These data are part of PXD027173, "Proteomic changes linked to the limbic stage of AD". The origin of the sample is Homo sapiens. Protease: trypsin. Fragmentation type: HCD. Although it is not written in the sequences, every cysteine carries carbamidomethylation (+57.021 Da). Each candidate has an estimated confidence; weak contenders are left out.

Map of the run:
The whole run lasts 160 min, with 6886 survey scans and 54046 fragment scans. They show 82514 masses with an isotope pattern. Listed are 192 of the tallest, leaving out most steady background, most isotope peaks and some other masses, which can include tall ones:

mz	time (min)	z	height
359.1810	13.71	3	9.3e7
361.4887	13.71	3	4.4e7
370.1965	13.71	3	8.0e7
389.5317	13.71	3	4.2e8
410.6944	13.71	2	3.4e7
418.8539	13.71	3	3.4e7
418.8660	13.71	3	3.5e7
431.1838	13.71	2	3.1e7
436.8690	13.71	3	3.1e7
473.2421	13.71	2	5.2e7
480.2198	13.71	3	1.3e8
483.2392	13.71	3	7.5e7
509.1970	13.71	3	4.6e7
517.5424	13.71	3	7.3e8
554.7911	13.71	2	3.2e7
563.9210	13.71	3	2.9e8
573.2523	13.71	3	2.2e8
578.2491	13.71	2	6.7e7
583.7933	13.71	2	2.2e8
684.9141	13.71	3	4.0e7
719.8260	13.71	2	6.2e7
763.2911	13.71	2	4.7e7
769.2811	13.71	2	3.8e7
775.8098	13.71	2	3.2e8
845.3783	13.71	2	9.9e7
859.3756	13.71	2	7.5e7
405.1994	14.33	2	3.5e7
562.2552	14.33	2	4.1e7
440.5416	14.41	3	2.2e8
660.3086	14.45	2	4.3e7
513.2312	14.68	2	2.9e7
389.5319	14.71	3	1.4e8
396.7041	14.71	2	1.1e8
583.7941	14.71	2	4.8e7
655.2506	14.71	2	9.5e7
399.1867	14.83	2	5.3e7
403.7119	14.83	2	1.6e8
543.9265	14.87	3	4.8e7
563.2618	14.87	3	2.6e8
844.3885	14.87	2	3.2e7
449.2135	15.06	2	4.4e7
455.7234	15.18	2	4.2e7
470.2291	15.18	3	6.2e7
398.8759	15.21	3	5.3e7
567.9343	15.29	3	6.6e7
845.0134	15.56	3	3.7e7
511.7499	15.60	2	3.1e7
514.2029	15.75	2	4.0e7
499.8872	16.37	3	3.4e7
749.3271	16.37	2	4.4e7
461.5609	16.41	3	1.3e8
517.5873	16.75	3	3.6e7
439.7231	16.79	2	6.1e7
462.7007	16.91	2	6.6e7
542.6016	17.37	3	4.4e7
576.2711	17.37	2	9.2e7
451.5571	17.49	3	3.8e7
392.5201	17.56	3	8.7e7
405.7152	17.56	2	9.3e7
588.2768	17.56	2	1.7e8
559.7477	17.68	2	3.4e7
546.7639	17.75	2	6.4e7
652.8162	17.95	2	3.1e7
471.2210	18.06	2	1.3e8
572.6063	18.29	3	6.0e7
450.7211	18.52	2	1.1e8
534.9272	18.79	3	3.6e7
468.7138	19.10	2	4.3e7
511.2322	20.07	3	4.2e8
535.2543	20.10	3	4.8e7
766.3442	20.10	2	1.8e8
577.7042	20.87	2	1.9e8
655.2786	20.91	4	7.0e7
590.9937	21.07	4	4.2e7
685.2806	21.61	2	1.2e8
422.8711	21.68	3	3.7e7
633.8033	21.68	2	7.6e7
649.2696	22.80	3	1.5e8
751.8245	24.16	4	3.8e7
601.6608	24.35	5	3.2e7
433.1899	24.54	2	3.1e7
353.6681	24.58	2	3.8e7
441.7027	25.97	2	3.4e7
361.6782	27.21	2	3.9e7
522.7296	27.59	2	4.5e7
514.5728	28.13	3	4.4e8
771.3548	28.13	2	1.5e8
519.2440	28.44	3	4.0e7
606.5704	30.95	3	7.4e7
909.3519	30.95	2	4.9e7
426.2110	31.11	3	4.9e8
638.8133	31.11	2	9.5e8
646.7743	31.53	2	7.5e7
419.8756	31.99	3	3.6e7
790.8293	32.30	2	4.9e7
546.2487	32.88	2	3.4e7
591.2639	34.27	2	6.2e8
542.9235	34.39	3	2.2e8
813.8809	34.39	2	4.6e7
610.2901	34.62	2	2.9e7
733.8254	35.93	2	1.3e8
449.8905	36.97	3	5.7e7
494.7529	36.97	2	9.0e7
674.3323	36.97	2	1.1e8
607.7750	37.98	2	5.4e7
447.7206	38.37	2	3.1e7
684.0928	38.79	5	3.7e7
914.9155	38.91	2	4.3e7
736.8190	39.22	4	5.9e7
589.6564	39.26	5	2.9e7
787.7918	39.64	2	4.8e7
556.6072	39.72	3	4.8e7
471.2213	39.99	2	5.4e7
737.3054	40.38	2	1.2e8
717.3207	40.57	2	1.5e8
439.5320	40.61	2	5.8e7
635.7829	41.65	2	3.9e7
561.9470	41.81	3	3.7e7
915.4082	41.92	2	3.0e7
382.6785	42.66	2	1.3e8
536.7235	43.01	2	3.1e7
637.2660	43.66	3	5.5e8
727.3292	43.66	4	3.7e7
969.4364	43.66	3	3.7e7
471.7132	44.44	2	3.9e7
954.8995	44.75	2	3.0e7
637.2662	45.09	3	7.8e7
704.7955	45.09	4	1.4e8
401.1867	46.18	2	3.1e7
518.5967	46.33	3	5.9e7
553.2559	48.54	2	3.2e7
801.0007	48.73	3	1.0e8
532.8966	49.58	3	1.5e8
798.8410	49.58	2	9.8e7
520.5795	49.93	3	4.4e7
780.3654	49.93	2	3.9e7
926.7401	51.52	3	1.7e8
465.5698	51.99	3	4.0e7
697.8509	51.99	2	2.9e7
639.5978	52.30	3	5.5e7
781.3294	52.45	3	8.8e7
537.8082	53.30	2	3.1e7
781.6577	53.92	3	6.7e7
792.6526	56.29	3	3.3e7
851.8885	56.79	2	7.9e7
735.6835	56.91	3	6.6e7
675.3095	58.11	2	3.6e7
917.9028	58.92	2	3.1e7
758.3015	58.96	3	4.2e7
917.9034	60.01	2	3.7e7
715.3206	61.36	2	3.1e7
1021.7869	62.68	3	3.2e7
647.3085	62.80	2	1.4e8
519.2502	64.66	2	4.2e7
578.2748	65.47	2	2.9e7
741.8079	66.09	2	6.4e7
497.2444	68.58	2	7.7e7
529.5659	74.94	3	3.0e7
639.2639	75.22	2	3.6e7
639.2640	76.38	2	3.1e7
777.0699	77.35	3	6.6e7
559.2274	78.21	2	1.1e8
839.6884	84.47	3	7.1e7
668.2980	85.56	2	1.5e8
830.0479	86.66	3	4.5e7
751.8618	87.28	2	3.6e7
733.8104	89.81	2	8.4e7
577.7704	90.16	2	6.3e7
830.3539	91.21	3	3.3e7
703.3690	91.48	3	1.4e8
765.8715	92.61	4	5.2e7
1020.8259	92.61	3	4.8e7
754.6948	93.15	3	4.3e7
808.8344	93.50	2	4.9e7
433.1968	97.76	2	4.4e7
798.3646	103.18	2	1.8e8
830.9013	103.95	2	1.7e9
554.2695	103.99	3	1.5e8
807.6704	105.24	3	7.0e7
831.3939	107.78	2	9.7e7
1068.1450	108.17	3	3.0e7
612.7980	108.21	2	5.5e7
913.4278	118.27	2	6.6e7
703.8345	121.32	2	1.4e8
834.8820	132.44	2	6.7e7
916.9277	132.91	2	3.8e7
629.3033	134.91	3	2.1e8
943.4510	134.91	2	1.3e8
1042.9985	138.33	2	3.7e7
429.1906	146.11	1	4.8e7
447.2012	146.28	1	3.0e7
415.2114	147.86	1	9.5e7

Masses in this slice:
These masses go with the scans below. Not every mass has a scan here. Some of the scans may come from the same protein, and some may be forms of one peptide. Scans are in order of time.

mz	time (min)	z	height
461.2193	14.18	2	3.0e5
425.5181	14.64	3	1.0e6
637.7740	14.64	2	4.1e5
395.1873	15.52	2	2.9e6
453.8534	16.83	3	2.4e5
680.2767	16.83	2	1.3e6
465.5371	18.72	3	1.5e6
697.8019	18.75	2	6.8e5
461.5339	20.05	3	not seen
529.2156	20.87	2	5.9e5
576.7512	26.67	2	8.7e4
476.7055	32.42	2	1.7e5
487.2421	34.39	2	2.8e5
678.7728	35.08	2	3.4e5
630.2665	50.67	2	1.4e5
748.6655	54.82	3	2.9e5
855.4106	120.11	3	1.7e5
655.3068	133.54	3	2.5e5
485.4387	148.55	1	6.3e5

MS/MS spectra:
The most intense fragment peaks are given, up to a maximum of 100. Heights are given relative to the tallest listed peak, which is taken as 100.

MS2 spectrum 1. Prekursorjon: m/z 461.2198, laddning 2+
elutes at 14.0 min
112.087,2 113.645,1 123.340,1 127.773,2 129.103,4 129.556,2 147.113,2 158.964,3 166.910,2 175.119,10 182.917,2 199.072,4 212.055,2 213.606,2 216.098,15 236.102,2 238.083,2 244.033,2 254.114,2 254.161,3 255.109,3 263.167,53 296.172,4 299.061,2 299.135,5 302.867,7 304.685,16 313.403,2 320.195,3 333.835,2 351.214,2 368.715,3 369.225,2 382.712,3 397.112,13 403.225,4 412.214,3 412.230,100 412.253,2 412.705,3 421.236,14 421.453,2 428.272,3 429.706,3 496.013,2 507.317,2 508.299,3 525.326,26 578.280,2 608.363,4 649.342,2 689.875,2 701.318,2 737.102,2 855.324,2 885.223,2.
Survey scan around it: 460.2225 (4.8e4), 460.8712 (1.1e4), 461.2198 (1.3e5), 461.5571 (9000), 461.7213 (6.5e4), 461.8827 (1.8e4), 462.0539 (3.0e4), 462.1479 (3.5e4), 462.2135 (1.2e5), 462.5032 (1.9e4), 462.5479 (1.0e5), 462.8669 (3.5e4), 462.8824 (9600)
Hits:
1. SQT[Phospho]PPRR [95%]
Protein: Serine/arginine repetitive matrix protein 2 (SRRM2, Q9UQ35)
Marked peaks:
- 112.087: immonium R-NH3
- 175.119: y1
- 199.072: b2-NH3
- 216.098: b2
- 254.161: int PR
- 263.167: y4^2
- 299.135: b3-H3PO4
- 304.685: y5-H3PO4^2
- 351.214: int PPR
- 368.715: y6-H3PO4^2
- 397.112: b3
- 412.230: parent-H3PO4^2
- 428.272: y3
- 507.317: y4-H2O
- 508.299: y4-NH3
- 525.326: y4
- 608.363: y5-H3PO4
- 649.342: b6-H3PO4

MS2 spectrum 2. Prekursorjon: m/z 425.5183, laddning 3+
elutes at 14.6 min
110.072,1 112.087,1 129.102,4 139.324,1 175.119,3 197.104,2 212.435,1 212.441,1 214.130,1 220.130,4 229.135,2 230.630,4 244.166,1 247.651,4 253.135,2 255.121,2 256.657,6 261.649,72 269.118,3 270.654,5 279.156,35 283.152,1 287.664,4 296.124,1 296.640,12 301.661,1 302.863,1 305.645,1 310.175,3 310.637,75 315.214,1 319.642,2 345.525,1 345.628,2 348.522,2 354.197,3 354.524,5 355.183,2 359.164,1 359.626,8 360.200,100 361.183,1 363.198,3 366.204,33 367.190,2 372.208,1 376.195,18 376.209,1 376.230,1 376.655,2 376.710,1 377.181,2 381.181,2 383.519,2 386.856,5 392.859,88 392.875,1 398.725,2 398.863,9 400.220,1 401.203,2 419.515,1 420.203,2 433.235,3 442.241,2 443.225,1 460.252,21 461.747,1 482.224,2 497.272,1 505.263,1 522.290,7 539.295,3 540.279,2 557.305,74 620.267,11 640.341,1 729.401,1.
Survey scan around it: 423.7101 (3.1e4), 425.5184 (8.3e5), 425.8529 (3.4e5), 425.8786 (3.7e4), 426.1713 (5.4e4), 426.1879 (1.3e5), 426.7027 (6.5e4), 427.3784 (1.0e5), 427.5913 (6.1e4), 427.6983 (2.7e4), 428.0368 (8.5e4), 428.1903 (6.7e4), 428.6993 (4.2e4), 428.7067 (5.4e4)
Hits:
1. GRS[Phospho]RT[Phospho]PPTSR [99%]
Protein: Serine/arginine repetitive matrix protein 2 (SRRM2, Q9UQ35)
Marked peaks:
- 112.087: immonium R-NH3
- 175.119: y1
- 197.104: b2-NH3
- 214.130: b2
- 220.130: b4-H3PO4^2
- 230.630: y4^2
- 269.118: b4^2
- 279.156: y5^2
- 283.152: b3-H3PO4
- 310.637: b5-H3PO4^2
- 359.164: b6-H3PO4^2
- 359.626: b5^2
- 363.198: y3
- 392.859: parent-H3PO4^3
- 398.725: y7-H3PO4^2
- 419.515: parent-H2O^3
- 442.241: y4-H2O
- 443.225: y4-NH3
- 460.252: y4
- 482.224: y8-H3PO4^2
- 539.295: y5-H2O
- 540.279: y5-NH3
- 557.305: y5
- 620.267: b5-H3PO4
- 640.341: y6-H3PO4

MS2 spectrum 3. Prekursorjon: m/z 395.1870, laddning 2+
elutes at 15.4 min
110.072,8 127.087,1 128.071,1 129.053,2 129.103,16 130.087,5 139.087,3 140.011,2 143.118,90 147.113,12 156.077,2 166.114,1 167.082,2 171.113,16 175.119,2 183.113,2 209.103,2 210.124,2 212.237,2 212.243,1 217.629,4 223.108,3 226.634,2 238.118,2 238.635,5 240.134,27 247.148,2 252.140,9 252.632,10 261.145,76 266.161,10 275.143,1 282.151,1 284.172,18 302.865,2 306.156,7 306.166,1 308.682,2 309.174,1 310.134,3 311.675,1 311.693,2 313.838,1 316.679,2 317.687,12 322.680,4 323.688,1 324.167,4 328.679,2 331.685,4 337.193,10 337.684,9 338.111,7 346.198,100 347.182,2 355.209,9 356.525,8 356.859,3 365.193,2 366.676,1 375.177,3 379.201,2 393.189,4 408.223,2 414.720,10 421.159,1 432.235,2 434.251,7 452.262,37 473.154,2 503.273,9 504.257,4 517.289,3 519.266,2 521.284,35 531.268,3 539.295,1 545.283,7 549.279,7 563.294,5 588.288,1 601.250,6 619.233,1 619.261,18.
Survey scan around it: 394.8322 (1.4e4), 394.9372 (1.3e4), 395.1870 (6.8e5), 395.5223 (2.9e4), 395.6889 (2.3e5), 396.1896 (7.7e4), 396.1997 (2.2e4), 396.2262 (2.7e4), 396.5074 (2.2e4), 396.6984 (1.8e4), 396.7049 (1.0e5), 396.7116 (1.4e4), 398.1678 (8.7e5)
Hits:
1. GIS[Phospho]PAHK [99%]
Protein: Oxysterol-binding protein-related protein 6 (OSBPL6, Q9BZF3)
Marked peaks:
- 110.072: immonium H
- 129.103: y1-H2O
- 130.087: y1-NH3
- 143.118: a2
- 147.113: y1
- 171.113: b2
- 209.103: int AH
- 226.634: y4^2
- 240.134: b3-H3PO4
- 261.145: y5-H3PO4^2
- 266.161: y2-H2O
- 284.172: y2
- 306.156: int PAH
- 310.134: y5^2
- 317.687: y6-H3PO4^2
- 338.111: b3
- 346.198: parent-H3PO4^2
- 355.209: y3
- 366.676: y6^2
- 408.223: b5-H3PO4
- 434.251: y4-H2O
- 452.262: y4
- 473.154: int S[Phospho]PAH
- 521.284: y5-H3PO4
- 545.283: b6-H3PO4
- 601.250: y5-H2O
- 619.261: y5

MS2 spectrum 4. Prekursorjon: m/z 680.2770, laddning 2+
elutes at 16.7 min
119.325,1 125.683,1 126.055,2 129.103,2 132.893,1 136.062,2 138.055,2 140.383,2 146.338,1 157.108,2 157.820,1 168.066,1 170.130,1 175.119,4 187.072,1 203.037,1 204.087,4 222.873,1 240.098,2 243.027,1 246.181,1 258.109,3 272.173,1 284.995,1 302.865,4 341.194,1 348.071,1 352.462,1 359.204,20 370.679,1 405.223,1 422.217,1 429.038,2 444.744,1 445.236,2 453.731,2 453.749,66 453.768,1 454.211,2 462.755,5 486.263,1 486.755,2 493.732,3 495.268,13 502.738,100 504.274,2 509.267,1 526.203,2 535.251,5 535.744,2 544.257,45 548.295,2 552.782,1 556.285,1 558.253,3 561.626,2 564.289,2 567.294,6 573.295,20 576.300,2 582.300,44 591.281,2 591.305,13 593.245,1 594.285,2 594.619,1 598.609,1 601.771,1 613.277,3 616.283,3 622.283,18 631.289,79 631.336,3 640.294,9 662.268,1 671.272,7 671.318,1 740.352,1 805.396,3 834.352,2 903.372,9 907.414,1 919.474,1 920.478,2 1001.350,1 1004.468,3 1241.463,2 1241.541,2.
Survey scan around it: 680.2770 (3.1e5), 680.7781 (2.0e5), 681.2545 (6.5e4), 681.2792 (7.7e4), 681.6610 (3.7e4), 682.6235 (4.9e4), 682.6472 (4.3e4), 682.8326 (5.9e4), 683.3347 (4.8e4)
Hits:
1. SST[Phospho]PPRQS[Phospho]PSR [85%]
2. S[Phospho]STPPRQS[Phospho]PSR [10%]
Too few site-determining ions to place the modification firmly.
Protein: Serine/arginine repetitive matrix protein 2 (SRRM2, Q9UQ35)
Marked peaks for the first candidate:
- 157.108: y1-H2O
- 175.119: y1
- 258.109: b3-H3PO4
- 341.194: y3-H2O
- 359.204: y3
- 405.223: y7-H3PO4^2
- 453.749: y8-H3PO4^2
- 454.211: y7^2
- 493.732: y8-H2O^2
- 502.738: y8^2
- 526.203: y4
- 544.257: y9-H3PO4^2
- 556.285: y5-H3PO4
- 593.245: y9^2
- 631.289: parent-H3PO4^2
- 671.272: parent-H2O^2
- 834.352: b7
- 903.372: b8-H3PO4
- 907.414: y7
- 1001.350: b8
- 1004.468: y8

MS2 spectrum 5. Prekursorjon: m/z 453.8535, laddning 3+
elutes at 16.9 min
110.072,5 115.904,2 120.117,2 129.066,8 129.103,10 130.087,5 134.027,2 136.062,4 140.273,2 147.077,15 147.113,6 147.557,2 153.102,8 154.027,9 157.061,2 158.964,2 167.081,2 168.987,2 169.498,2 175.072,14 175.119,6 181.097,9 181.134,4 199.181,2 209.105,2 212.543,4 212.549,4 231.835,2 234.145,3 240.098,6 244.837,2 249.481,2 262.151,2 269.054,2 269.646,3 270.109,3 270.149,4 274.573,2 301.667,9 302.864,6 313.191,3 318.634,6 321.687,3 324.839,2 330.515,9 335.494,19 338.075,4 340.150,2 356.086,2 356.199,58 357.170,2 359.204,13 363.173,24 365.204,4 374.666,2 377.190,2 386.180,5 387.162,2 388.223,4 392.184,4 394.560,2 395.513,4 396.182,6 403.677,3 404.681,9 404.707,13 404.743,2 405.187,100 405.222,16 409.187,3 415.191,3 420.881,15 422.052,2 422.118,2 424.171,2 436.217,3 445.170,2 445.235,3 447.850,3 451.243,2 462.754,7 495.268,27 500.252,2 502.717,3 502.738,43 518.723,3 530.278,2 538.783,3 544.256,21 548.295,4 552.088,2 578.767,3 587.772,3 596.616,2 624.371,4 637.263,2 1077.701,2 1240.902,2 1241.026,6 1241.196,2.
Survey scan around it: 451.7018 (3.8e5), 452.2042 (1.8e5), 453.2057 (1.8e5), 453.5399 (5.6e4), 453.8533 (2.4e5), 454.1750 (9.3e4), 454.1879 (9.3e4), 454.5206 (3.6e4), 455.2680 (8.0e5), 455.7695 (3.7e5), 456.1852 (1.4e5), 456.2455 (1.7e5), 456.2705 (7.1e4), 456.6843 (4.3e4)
The same neutral mass as scan 4, at another charge and at about the same time. Recurring here: that scan's y1, y3 and y8^2.
Hits:
1. SST[Phospho]PPRQS[Phospho]PSR [99%]
Protein: Serine/arginine repetitive matrix protein 2 (SRRM2, Q9UQ35)
Marked peaks:
- 147.077: a2
- 157.061: b2-H2O
- 175.072: b2
- 175.119: y1
- 262.151: y2
- 335.494: y8^3
- 338.075: b3-H2O
- 356.086: b3
- 359.204: y3
- 405.222: y7-H3PO4^2
- 447.850: parent-H2O^3
- 502.738: y8^2
- 544.256: y9-H3PO4^2
- 587.772: y10-H3PO4^2

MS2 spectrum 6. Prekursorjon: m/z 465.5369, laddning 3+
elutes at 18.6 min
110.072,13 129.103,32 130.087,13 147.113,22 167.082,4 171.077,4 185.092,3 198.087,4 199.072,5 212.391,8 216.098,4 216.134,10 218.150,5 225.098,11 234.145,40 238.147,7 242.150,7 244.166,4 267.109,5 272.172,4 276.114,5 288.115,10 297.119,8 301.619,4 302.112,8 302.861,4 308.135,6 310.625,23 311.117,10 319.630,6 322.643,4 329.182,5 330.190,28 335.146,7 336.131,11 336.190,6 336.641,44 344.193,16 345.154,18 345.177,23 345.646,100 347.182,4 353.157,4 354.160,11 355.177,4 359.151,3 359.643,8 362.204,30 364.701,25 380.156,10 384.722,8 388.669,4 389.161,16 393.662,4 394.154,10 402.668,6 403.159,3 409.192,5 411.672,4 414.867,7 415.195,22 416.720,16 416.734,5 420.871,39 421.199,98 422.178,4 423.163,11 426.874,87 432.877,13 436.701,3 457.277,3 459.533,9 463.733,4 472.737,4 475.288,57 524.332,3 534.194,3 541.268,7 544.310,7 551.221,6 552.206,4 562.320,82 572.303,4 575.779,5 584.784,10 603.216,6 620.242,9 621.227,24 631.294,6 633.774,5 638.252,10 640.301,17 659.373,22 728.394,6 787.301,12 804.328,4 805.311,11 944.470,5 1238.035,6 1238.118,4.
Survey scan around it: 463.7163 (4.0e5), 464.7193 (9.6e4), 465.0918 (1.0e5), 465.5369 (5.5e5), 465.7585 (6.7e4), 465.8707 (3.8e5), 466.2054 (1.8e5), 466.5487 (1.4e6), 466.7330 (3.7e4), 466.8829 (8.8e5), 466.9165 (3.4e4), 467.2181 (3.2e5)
Hits:
1. QSHSES[Phospho]PSLQSK [99%]
Protein: Serine/arginine repetitive matrix protein 2 (SRRM2, Q9UQ35)
Marked peaks:
- 110.072: immonium H
- 129.103: y1-H2O
- 130.087: y1-NH3
- 147.113: y1
- 198.087: b2-H2O
- 199.072: b2-NH3
- 216.098: b2
- 216.134: y2-H2O
- 234.145: y2
- 238.147: y4^2
- 276.114: b5-H2O^2
- 319.630: b6-H3PO4^2
- 329.182: int SLQ
- 330.190: y6^2
- 335.146: b3-H2O
- 336.131: b3-NH3
- 344.193: y3-H2O
- 345.177: y3-NH3
- 353.157: b3
- 362.204: y3
- 364.701: y7-H3PO4^2
- 411.672: b8-H3PO4^2
- 422.178: b4-H2O
- 423.163: b4-NH3
- 432.877: parent-H3PO4^3
- 457.277: y4-H2O
- 459.533: parent-H2O^3
- 472.737: y9-H3PO4^2
- 475.288: y4
- 541.268: y10-H3PO4^2
- 544.310: y5-H2O
- 551.221: b5-H2O
- 552.206: b5-NH3
- 562.320: y5
- 584.784: y11-H3PO4^2
- 633.774: y11^2
- 638.252: b6-H3PO4
- 659.373: y6
- 728.394: y7-H3PO4
- 944.470: y9-H3PO4

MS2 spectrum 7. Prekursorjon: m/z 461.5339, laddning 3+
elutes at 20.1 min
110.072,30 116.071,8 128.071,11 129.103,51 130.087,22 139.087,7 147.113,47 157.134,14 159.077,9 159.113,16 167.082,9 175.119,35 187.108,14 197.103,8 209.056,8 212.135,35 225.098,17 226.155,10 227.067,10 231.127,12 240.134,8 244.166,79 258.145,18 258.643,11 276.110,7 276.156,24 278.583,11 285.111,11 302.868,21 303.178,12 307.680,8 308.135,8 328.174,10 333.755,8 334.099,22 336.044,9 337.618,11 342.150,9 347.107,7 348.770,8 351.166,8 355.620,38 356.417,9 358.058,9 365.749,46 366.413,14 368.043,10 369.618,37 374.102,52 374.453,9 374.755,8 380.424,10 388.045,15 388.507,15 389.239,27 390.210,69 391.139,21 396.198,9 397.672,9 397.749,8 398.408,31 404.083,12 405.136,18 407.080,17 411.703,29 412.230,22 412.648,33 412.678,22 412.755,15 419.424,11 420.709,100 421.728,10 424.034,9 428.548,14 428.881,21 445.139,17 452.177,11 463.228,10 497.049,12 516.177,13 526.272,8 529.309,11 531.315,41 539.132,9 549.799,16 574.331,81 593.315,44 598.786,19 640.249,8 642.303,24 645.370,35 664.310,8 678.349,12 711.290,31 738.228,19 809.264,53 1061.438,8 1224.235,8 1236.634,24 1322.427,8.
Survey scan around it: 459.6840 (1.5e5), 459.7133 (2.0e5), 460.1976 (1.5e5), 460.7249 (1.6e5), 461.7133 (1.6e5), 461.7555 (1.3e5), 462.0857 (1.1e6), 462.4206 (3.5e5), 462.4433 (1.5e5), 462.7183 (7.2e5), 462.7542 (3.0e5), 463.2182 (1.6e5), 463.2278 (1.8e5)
Hits:
1. SM[Oxidation]S[Phospho]HQAAIASQR [55%]
2. S[Phospho]M[Oxidation]SHQAAIASQR [45%]
Too few site-determining ions to place the modification firmly.
Protein: Vacuolar protein sorting-associated protein 26B (VPS26B, Q4G0F5)
Marked peaks for the first candidate:
- 110.072: immonium H
- 175.119: y1
- 231.127: y4^2
- 285.111: b5-H3PO4^2
- 303.178: y2
- 334.099: b5^2
- 369.618: b6^2
- 390.210: y3
- 405.136: b7^2
- 539.132: b4
- 574.331: y5
- 640.249: b6-H3PO4
- 645.370: y6
- 711.290: b7-H3PO4
- 738.228: b6
- 809.264: b7

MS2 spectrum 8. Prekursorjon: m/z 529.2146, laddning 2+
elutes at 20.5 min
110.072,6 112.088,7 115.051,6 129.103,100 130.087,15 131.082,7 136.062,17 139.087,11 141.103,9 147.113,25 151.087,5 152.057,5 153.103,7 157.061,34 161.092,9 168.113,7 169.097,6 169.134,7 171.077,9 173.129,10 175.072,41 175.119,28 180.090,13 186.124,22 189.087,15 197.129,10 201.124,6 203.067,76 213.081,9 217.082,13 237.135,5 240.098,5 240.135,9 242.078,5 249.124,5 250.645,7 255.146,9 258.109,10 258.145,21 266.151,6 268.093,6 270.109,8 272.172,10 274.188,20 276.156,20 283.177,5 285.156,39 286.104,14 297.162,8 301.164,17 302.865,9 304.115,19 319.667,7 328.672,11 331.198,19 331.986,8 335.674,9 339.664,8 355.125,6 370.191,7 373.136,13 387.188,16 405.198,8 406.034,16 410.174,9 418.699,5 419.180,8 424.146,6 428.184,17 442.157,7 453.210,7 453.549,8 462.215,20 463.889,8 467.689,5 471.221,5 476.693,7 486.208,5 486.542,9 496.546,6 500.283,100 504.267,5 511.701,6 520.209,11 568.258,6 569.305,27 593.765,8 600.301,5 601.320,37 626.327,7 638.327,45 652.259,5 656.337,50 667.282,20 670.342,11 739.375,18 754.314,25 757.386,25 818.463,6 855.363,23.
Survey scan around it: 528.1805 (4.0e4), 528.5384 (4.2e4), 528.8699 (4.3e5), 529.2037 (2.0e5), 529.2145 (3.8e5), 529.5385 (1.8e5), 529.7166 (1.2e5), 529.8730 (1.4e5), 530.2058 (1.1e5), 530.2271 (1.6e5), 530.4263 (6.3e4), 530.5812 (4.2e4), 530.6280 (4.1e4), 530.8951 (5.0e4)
Hits:
1. SDTSS[Phospho]PEVR [99%]
Protein: Serine/arginine repetitive matrix protein 2 (SRRM2, Q9UQ35)
Marked peaks:
- 112.088: immonium R-NH3
- 175.072: a2
- 175.119: y1
- 203.067: b2
- 250.645: y4^2
- 274.188: y2
- 285.156: y5-H3PO4^2
- 286.104: b3-H2O
- 304.115: b3
- 328.672: y6-H3PO4^2
- 373.136: b4-H2O
- 419.180: y7-H2O^2
- 428.184: y7^2
- 476.693: y8-H2O^2
- 500.283: y4
- 520.209: parent-H2O^2
- 569.305: y5-H3PO4
- 656.337: y6-H3PO4
- 667.282: y5
- 754.314: y6
- 757.386: y7-H3PO4
- 855.363: y7

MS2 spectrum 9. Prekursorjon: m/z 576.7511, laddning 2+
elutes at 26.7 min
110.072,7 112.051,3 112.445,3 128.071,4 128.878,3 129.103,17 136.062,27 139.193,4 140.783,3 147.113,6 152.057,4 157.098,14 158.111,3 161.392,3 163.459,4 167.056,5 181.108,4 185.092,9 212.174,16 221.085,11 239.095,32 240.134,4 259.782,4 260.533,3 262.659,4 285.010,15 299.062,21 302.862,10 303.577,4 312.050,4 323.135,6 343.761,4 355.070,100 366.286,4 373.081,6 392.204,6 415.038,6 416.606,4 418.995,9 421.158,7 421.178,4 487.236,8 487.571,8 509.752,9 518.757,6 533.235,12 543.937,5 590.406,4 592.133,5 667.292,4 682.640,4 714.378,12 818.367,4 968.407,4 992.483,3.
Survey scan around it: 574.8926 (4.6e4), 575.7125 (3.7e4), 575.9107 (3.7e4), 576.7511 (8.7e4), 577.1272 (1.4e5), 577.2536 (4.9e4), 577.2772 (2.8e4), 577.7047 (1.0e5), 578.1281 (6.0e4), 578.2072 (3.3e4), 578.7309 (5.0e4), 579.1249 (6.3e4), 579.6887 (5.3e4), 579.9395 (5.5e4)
Hits:
1. SPSS[Phospho]PELNNK [85%]
Protein: Serine/arginine repetitive matrix protein 2 (SRRM2, Q9UQ35)
Marked peaks:
- 129.103: y1-H2O
- 147.113: y1
- 157.098: a2
- 185.092: b2
- 392.204: y7-H3PO4^2
- 533.235: y9^2
- 714.378: y6
- 968.407: y8

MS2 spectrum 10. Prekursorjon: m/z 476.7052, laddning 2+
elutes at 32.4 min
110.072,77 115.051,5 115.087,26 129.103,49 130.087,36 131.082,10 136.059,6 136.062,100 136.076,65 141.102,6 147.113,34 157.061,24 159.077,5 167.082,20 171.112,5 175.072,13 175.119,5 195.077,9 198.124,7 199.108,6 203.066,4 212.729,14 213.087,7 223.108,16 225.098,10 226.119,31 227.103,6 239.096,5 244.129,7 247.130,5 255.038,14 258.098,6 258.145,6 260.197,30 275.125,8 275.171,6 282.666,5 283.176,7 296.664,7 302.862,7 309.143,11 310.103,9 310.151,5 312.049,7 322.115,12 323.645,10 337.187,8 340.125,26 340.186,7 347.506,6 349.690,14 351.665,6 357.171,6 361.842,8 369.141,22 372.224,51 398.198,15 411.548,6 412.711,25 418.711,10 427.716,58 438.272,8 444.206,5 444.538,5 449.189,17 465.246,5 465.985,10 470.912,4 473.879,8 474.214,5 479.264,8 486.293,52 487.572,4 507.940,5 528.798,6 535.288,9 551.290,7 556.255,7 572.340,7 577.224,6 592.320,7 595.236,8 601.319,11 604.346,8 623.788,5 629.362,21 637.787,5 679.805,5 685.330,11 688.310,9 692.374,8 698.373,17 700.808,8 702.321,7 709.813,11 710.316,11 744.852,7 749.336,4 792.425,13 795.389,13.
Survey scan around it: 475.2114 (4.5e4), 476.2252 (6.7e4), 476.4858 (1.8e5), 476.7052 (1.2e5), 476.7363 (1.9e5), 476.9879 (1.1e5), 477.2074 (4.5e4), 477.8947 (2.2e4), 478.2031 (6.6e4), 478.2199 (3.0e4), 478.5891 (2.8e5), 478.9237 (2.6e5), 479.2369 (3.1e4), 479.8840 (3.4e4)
Hits:
1. SS[Phospho]PDPELK [50%]
2. S[Phospho]SPDPELK [50%]
Too few site-determining ions to place the modification firmly.
Protein: Serine/arginine repetitive matrix protein 2 (SRRM2, Q9UQ35)
Marked peaks for the first candidate:
- 129.103: y1-H2O
- 130.087: y1-NH3
- 147.113: y1
- 157.061: b2-H3PO4
- 255.038: b2
- 260.197: y2
- 340.186: int PEL
- 349.690: y6^2
- 369.141: b4-H3PO4
- 427.716: parent-H3PO4^2
- 486.293: y4
- 595.236: b6-H3PO4
- 601.319: y5
- 698.373: y6

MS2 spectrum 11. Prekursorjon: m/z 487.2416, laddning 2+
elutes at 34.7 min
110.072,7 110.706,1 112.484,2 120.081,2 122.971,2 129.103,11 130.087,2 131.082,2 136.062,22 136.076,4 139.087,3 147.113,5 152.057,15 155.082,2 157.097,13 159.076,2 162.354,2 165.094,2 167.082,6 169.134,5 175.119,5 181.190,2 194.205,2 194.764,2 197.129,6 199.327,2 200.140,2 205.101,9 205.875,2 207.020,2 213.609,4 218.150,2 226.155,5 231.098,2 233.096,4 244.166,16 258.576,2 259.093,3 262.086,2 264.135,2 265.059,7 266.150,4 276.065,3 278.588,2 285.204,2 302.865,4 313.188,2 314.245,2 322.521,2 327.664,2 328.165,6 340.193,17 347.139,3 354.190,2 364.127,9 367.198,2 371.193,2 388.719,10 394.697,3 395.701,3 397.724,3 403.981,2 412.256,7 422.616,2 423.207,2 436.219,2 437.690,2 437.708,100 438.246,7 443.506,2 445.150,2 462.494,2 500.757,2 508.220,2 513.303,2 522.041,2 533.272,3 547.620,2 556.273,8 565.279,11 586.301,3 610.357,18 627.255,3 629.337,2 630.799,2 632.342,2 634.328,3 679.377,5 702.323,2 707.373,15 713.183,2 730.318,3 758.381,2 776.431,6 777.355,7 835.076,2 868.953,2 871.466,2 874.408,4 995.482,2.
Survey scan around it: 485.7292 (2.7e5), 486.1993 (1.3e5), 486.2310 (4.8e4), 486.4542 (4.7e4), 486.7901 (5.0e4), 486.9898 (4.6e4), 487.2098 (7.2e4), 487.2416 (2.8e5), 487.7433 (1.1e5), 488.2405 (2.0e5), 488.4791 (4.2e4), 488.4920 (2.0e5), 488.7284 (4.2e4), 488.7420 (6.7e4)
Hits:
1. VPS[Phospho]PTPAPK [99%]
Protein: Serine/arginine repetitive matrix protein 2 (SRRM2, Q9UQ35)
Marked peaks:
- 129.103: y1-H2O
- 130.087: y1-NH3
- 147.113: y1
- 169.134: a2
- 197.129: b2
- 226.155: y2-H2O
- 244.166: y2
- 265.059: int PS[Phospho]
- 266.150: b3-H3PO4
- 340.193: y7-H3PO4^2
- 364.127: b3
- 367.198: int PTPA
- 388.719: y8-H3PO4^2
- 412.256: y4
- 437.708: y8^2
- 513.303: y5
- 610.357: y6
- 632.342: b7-H3PO4
- 679.377: y7-H3PO4
- 702.323: a7
- 730.318: b7
- 776.431: y8-H3PO4
- 777.355: y7
- 874.408: y8

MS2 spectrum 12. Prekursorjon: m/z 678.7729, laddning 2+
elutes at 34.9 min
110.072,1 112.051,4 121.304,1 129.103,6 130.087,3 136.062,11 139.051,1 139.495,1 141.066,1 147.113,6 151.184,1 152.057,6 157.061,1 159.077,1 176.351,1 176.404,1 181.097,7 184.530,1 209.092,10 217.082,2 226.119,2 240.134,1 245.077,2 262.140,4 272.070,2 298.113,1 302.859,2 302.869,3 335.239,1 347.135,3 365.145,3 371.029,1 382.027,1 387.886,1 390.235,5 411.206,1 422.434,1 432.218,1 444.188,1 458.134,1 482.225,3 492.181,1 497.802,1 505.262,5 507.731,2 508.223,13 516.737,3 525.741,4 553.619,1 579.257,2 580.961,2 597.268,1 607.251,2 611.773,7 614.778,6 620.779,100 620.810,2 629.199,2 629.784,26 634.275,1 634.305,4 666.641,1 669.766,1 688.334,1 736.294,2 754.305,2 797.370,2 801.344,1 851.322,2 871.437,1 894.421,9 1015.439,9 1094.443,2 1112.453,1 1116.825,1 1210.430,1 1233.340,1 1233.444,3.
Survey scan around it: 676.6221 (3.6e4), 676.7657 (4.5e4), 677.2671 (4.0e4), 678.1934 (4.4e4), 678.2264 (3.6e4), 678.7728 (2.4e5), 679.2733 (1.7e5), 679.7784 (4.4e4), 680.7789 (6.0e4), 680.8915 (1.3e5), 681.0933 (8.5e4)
Hits:
1. [Gln->pyro-Glu]-QPSS[Phospho]PYEDKDK [98%]
Protein: Serine/arginine repetitive matrix protein 2 (SRRM2, Q9UQ35)
Marked peaks:
- 129.103: y1-H2O
- 130.087: y1-NH3
- 147.113: y1
- 181.097: a2
- 209.092: b2
- 262.140: y2
- 365.145: b4-H3PO4
- 390.235: y3
- 482.225: y8-H3PO4^2
- 505.262: y4
- 525.741: y9-H3PO4^2
- 629.784: parent-H3PO4^2
- 634.305: y5
- 669.766: parent-H2O^2
- 754.305: b7-H3PO4
- 797.370: y6
- 894.421: y7
- 1112.453: b10-H3PO4
- 1210.430: b10

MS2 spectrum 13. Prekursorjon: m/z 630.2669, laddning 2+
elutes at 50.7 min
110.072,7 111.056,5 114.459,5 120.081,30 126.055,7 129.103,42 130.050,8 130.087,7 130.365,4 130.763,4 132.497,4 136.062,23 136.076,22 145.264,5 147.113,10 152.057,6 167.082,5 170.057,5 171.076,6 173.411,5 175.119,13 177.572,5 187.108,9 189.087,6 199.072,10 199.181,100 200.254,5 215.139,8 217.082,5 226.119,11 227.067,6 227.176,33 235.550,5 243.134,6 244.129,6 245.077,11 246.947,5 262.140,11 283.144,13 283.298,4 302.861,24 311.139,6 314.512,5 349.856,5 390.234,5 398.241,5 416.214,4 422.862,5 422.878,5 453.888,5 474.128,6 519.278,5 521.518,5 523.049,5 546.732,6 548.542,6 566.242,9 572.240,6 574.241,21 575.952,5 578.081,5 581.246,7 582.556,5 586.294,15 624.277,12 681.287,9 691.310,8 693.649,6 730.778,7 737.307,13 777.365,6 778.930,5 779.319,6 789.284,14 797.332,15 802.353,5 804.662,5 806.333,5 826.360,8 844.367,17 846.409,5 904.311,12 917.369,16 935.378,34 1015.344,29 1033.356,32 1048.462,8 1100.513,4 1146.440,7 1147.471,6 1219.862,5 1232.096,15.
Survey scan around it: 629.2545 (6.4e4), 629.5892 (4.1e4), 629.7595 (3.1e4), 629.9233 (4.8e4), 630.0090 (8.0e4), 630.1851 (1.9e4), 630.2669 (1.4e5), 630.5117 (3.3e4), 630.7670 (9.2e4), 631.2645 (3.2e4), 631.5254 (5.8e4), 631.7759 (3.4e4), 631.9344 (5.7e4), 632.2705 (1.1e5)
Hits:
1. IIEDSDCS[Phospho]IK [55%]
2. IIEDS[Phospho]DCSIK [45%]
Too few site-determining ions to place the modification firmly.
Protein: A-kinase anchor protein 5 (AKAP5, P24588)
Marked peaks for the first candidate:
- 129.103: y1-H2O
- 130.087: y1-NH3
- 147.113: y1
- 199.181: a2
- 227.176: b2
- 691.310: y6-H3PO4
- 789.284: y6
- 806.333: y7-H3PO4
- 904.311: y7
- 935.378: y8-H3PO4
- 1015.344: y8-H2O
- 1033.356: y8
- 1048.462: y9-H3PO4
- 1146.440: y9

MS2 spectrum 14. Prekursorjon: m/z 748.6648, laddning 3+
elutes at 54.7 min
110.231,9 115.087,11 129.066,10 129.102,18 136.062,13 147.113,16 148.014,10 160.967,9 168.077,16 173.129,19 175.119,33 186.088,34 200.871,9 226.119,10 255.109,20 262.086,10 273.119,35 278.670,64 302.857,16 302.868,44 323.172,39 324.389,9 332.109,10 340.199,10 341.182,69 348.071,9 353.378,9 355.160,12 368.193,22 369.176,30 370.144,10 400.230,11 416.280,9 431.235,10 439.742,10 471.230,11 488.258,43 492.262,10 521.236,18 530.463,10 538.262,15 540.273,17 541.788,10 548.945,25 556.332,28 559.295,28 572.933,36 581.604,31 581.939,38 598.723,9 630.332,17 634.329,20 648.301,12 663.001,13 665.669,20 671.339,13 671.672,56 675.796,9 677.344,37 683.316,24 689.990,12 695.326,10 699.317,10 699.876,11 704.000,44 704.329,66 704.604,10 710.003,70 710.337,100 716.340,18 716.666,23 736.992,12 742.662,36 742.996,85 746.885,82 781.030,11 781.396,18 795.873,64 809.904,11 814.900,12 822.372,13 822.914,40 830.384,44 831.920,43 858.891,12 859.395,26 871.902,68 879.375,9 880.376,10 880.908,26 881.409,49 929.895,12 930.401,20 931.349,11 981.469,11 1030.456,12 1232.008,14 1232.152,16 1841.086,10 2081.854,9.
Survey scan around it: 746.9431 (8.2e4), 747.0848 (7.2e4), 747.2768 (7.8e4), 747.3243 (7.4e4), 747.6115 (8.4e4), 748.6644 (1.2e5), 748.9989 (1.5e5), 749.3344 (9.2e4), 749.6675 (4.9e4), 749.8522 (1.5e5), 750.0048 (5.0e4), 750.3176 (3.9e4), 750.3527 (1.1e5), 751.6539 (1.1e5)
Hits:
1. QGSITS[Phospho]PQANEQS[Phospho]VTPQRR [70%]
2. QGSITS[Phospho]PQANEQSVT[Phospho]PQRR [30%]
Too few site-determining ions to place the modification firmly.
Protein: Serine/arginine repetitive matrix protein 2 (SRRM2, Q9UQ35)
Marked peaks for the first candidate:
- 168.077: b2-H2O
- 175.119: y1
- 186.088: b2
- 255.109: b3-H2O
- 273.119: b3
- 278.670: y4^2
- 368.193: b4-H2O
- 369.176: b4-NH3
- 541.788: y9-H3PO4^2
- 556.332: y4
- 634.329: y11-H3PO4^2
- 683.316: y11^2
- 742.662: parent-H2O^3
- 742.996: parent-NH3^3
- 746.885: y13-H3PO4^2
- 795.873: y13^2
- 830.384: y14-H3PO4^2
- 880.908: y15-H3PO4^2
- 881.409: y15-H3PO4^2 isotope
- 929.895: y15^2
- 930.401: y15^2 isotope

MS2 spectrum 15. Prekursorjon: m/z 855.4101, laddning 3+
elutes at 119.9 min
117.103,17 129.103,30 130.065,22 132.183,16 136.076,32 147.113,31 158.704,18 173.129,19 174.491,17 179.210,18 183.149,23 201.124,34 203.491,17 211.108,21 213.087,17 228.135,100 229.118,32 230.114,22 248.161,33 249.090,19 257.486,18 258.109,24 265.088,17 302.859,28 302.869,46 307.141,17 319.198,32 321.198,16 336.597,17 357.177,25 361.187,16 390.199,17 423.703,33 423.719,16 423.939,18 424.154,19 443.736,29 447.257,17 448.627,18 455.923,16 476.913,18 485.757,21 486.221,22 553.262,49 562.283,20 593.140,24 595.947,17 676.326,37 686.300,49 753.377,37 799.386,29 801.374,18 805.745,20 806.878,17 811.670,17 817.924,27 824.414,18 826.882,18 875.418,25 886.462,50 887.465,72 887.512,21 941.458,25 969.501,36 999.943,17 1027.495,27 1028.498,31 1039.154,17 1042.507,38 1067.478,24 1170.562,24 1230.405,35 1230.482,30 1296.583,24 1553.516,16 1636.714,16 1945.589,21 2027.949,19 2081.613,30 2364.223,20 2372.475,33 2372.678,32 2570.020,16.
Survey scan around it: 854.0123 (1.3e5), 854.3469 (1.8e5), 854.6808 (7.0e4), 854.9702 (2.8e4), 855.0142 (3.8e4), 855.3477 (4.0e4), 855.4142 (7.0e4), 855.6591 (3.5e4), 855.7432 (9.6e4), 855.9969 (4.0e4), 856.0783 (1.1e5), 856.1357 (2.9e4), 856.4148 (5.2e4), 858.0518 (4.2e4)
Hits:
1. VQEEAEILDIQTQT[Phospho]PLNDQATK [99%]
Protein: A-kinase anchor protein 5 (AKAP5, P24588)
Marked peaks:
- 129.103: y1-H2O
- 147.113: y1
- 211.108: b2-NH3
- 228.135: b2
- 248.161: y2
- 319.198: y3
- 357.177: b3
- 443.736: y8^2
- 447.257: y4
- 486.221: b4
- 562.283: y5
- 676.326: y6
- 686.300: b6
- 799.386: b7
- 826.882: y14^2
- 886.462: y8
- 969.501: y9-H3PO4
- 1027.495: b9
- 1028.498: b9 isotope
- 1067.478: y9
- 1296.583: y11

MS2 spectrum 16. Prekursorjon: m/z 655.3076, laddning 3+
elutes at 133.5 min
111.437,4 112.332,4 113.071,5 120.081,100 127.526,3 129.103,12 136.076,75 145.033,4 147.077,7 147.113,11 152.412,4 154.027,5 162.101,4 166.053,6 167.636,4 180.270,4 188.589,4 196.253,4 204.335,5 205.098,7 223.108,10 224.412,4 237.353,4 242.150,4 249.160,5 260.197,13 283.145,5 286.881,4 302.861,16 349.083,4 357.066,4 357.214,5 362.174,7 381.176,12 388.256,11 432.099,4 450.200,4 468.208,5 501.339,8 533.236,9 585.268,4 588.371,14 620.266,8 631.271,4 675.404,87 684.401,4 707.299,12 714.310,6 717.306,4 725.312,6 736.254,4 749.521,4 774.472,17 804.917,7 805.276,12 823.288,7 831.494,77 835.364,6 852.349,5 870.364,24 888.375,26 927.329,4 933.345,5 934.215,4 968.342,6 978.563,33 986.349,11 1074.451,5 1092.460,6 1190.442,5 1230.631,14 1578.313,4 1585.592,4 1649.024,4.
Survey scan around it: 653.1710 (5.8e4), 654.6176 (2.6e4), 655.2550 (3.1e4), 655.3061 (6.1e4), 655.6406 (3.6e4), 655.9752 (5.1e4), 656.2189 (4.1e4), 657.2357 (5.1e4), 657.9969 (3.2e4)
Hits:
1. SST[Phospho]PPGESYFGVSSLQLK [45%]
2. S[Phospho]STPPGESYFGVSSLQLK [35%]
3. SS[Phospho]TPPGESYFGVSSLQLK [20%]
Too few site-determining ions to place the modification firmly.
Protein: Serine/arginine repetitive matrix protein 2 (SRRM2, Q9UQ35)
Marked peaks for the first candidate:
- 120.081: immonium F
- 129.103: y1-H2O
- 136.076: immonium Y
- 147.077: a2
- 147.113: y1
- 205.098: int FG
- 242.150: int LQ
- 260.197: y2
- 381.176: int PPGE
- 388.256: y3
- 468.208: int PPGES
- 501.339: y4
- 588.371: y5
- 631.271: int PPGESY
- 675.404: y6
- 725.312: b8-H3PO4
- 736.254: b7
- 774.472: y7
- 804.917: y15^2
- 805.276: b8-H2O
- 823.288: b8
- 831.494: y8
- 888.375: b9-H3PO4
- 968.342: b9-H2O
- 978.563: y9
- 986.349: b9
- 1092.460: b11-H3PO4
- 1190.442: b11

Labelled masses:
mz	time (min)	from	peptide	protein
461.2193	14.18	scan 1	SQT[Phospho]PPRR	SRRM2
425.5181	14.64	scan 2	GRS[Phospho]RT[Phospho]PPTSR	SRRM2
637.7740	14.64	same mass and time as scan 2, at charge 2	GRS[Phospho]RT[Phospho]PPTSR	SRRM2
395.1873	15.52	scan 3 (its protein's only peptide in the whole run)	GIS[Phospho]PAHK	OSBPL6 (rests on one peptide)
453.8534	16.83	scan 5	SST[Phospho]PPRQS[Phospho]PSR	SRRM2
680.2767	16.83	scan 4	SST[Phospho]PPRQS[Phospho]PSR (site uncertain)	SRRM2
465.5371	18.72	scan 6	QSHSES[Phospho]PSLQSK	SRRM2
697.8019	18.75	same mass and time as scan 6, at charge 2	QSHSES[Phospho]PSLQSK	SRRM2
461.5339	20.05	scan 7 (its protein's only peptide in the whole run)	SM[Oxidation]S[Phospho]HQAAIASQR (site uncertain)	VPS26B (rests on one peptide)
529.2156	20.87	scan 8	SDTSS[Phospho]PEVR	SRRM2
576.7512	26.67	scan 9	SPSS[Phospho]PELNNK	SRRM2
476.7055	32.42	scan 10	SS[Phospho]PDPELK (site uncertain)	SRRM2
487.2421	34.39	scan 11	VPS[Phospho]PTPAPK	SRRM2
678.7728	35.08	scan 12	[Gln->pyro-Glu]-QPSS[Phospho]PYEDKDK	SRRM2
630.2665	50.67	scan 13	IIEDSDCS[Phospho]IK (site uncertain)	AKAP5
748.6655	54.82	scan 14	QGSITS[Phospho]PQANEQS[Phospho]VTPQRR (site uncertain)	SRRM2
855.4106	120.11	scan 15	VQEEAEILDIQTQT[Phospho]PLNDQATK	AKAP5
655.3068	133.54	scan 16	SST[Phospho]PPGESYFGVSSLQLK (site uncertain)	SRRM2
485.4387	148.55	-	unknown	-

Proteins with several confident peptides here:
- Scans 1, 2, 4, 5, 6, 8, 9, 10, 11, 12, 14 and 16: 11 peptides of Serine/arginine repetitive matrix protein 2 (SRRM2, Q9UQ35). These scans cover residues 330-340, 790-796, 852-870, 875-882, 901-911, 1041-1058, 1069-1089, 1499-1508, 1840-1849 and 2579-2587 of its 2752 residues.
- Scans 13 and 15: 2 peptides of A-kinase anchor protein 5 (AKAP5, P24588). These scans cover residues 144-175 of its 427 residues.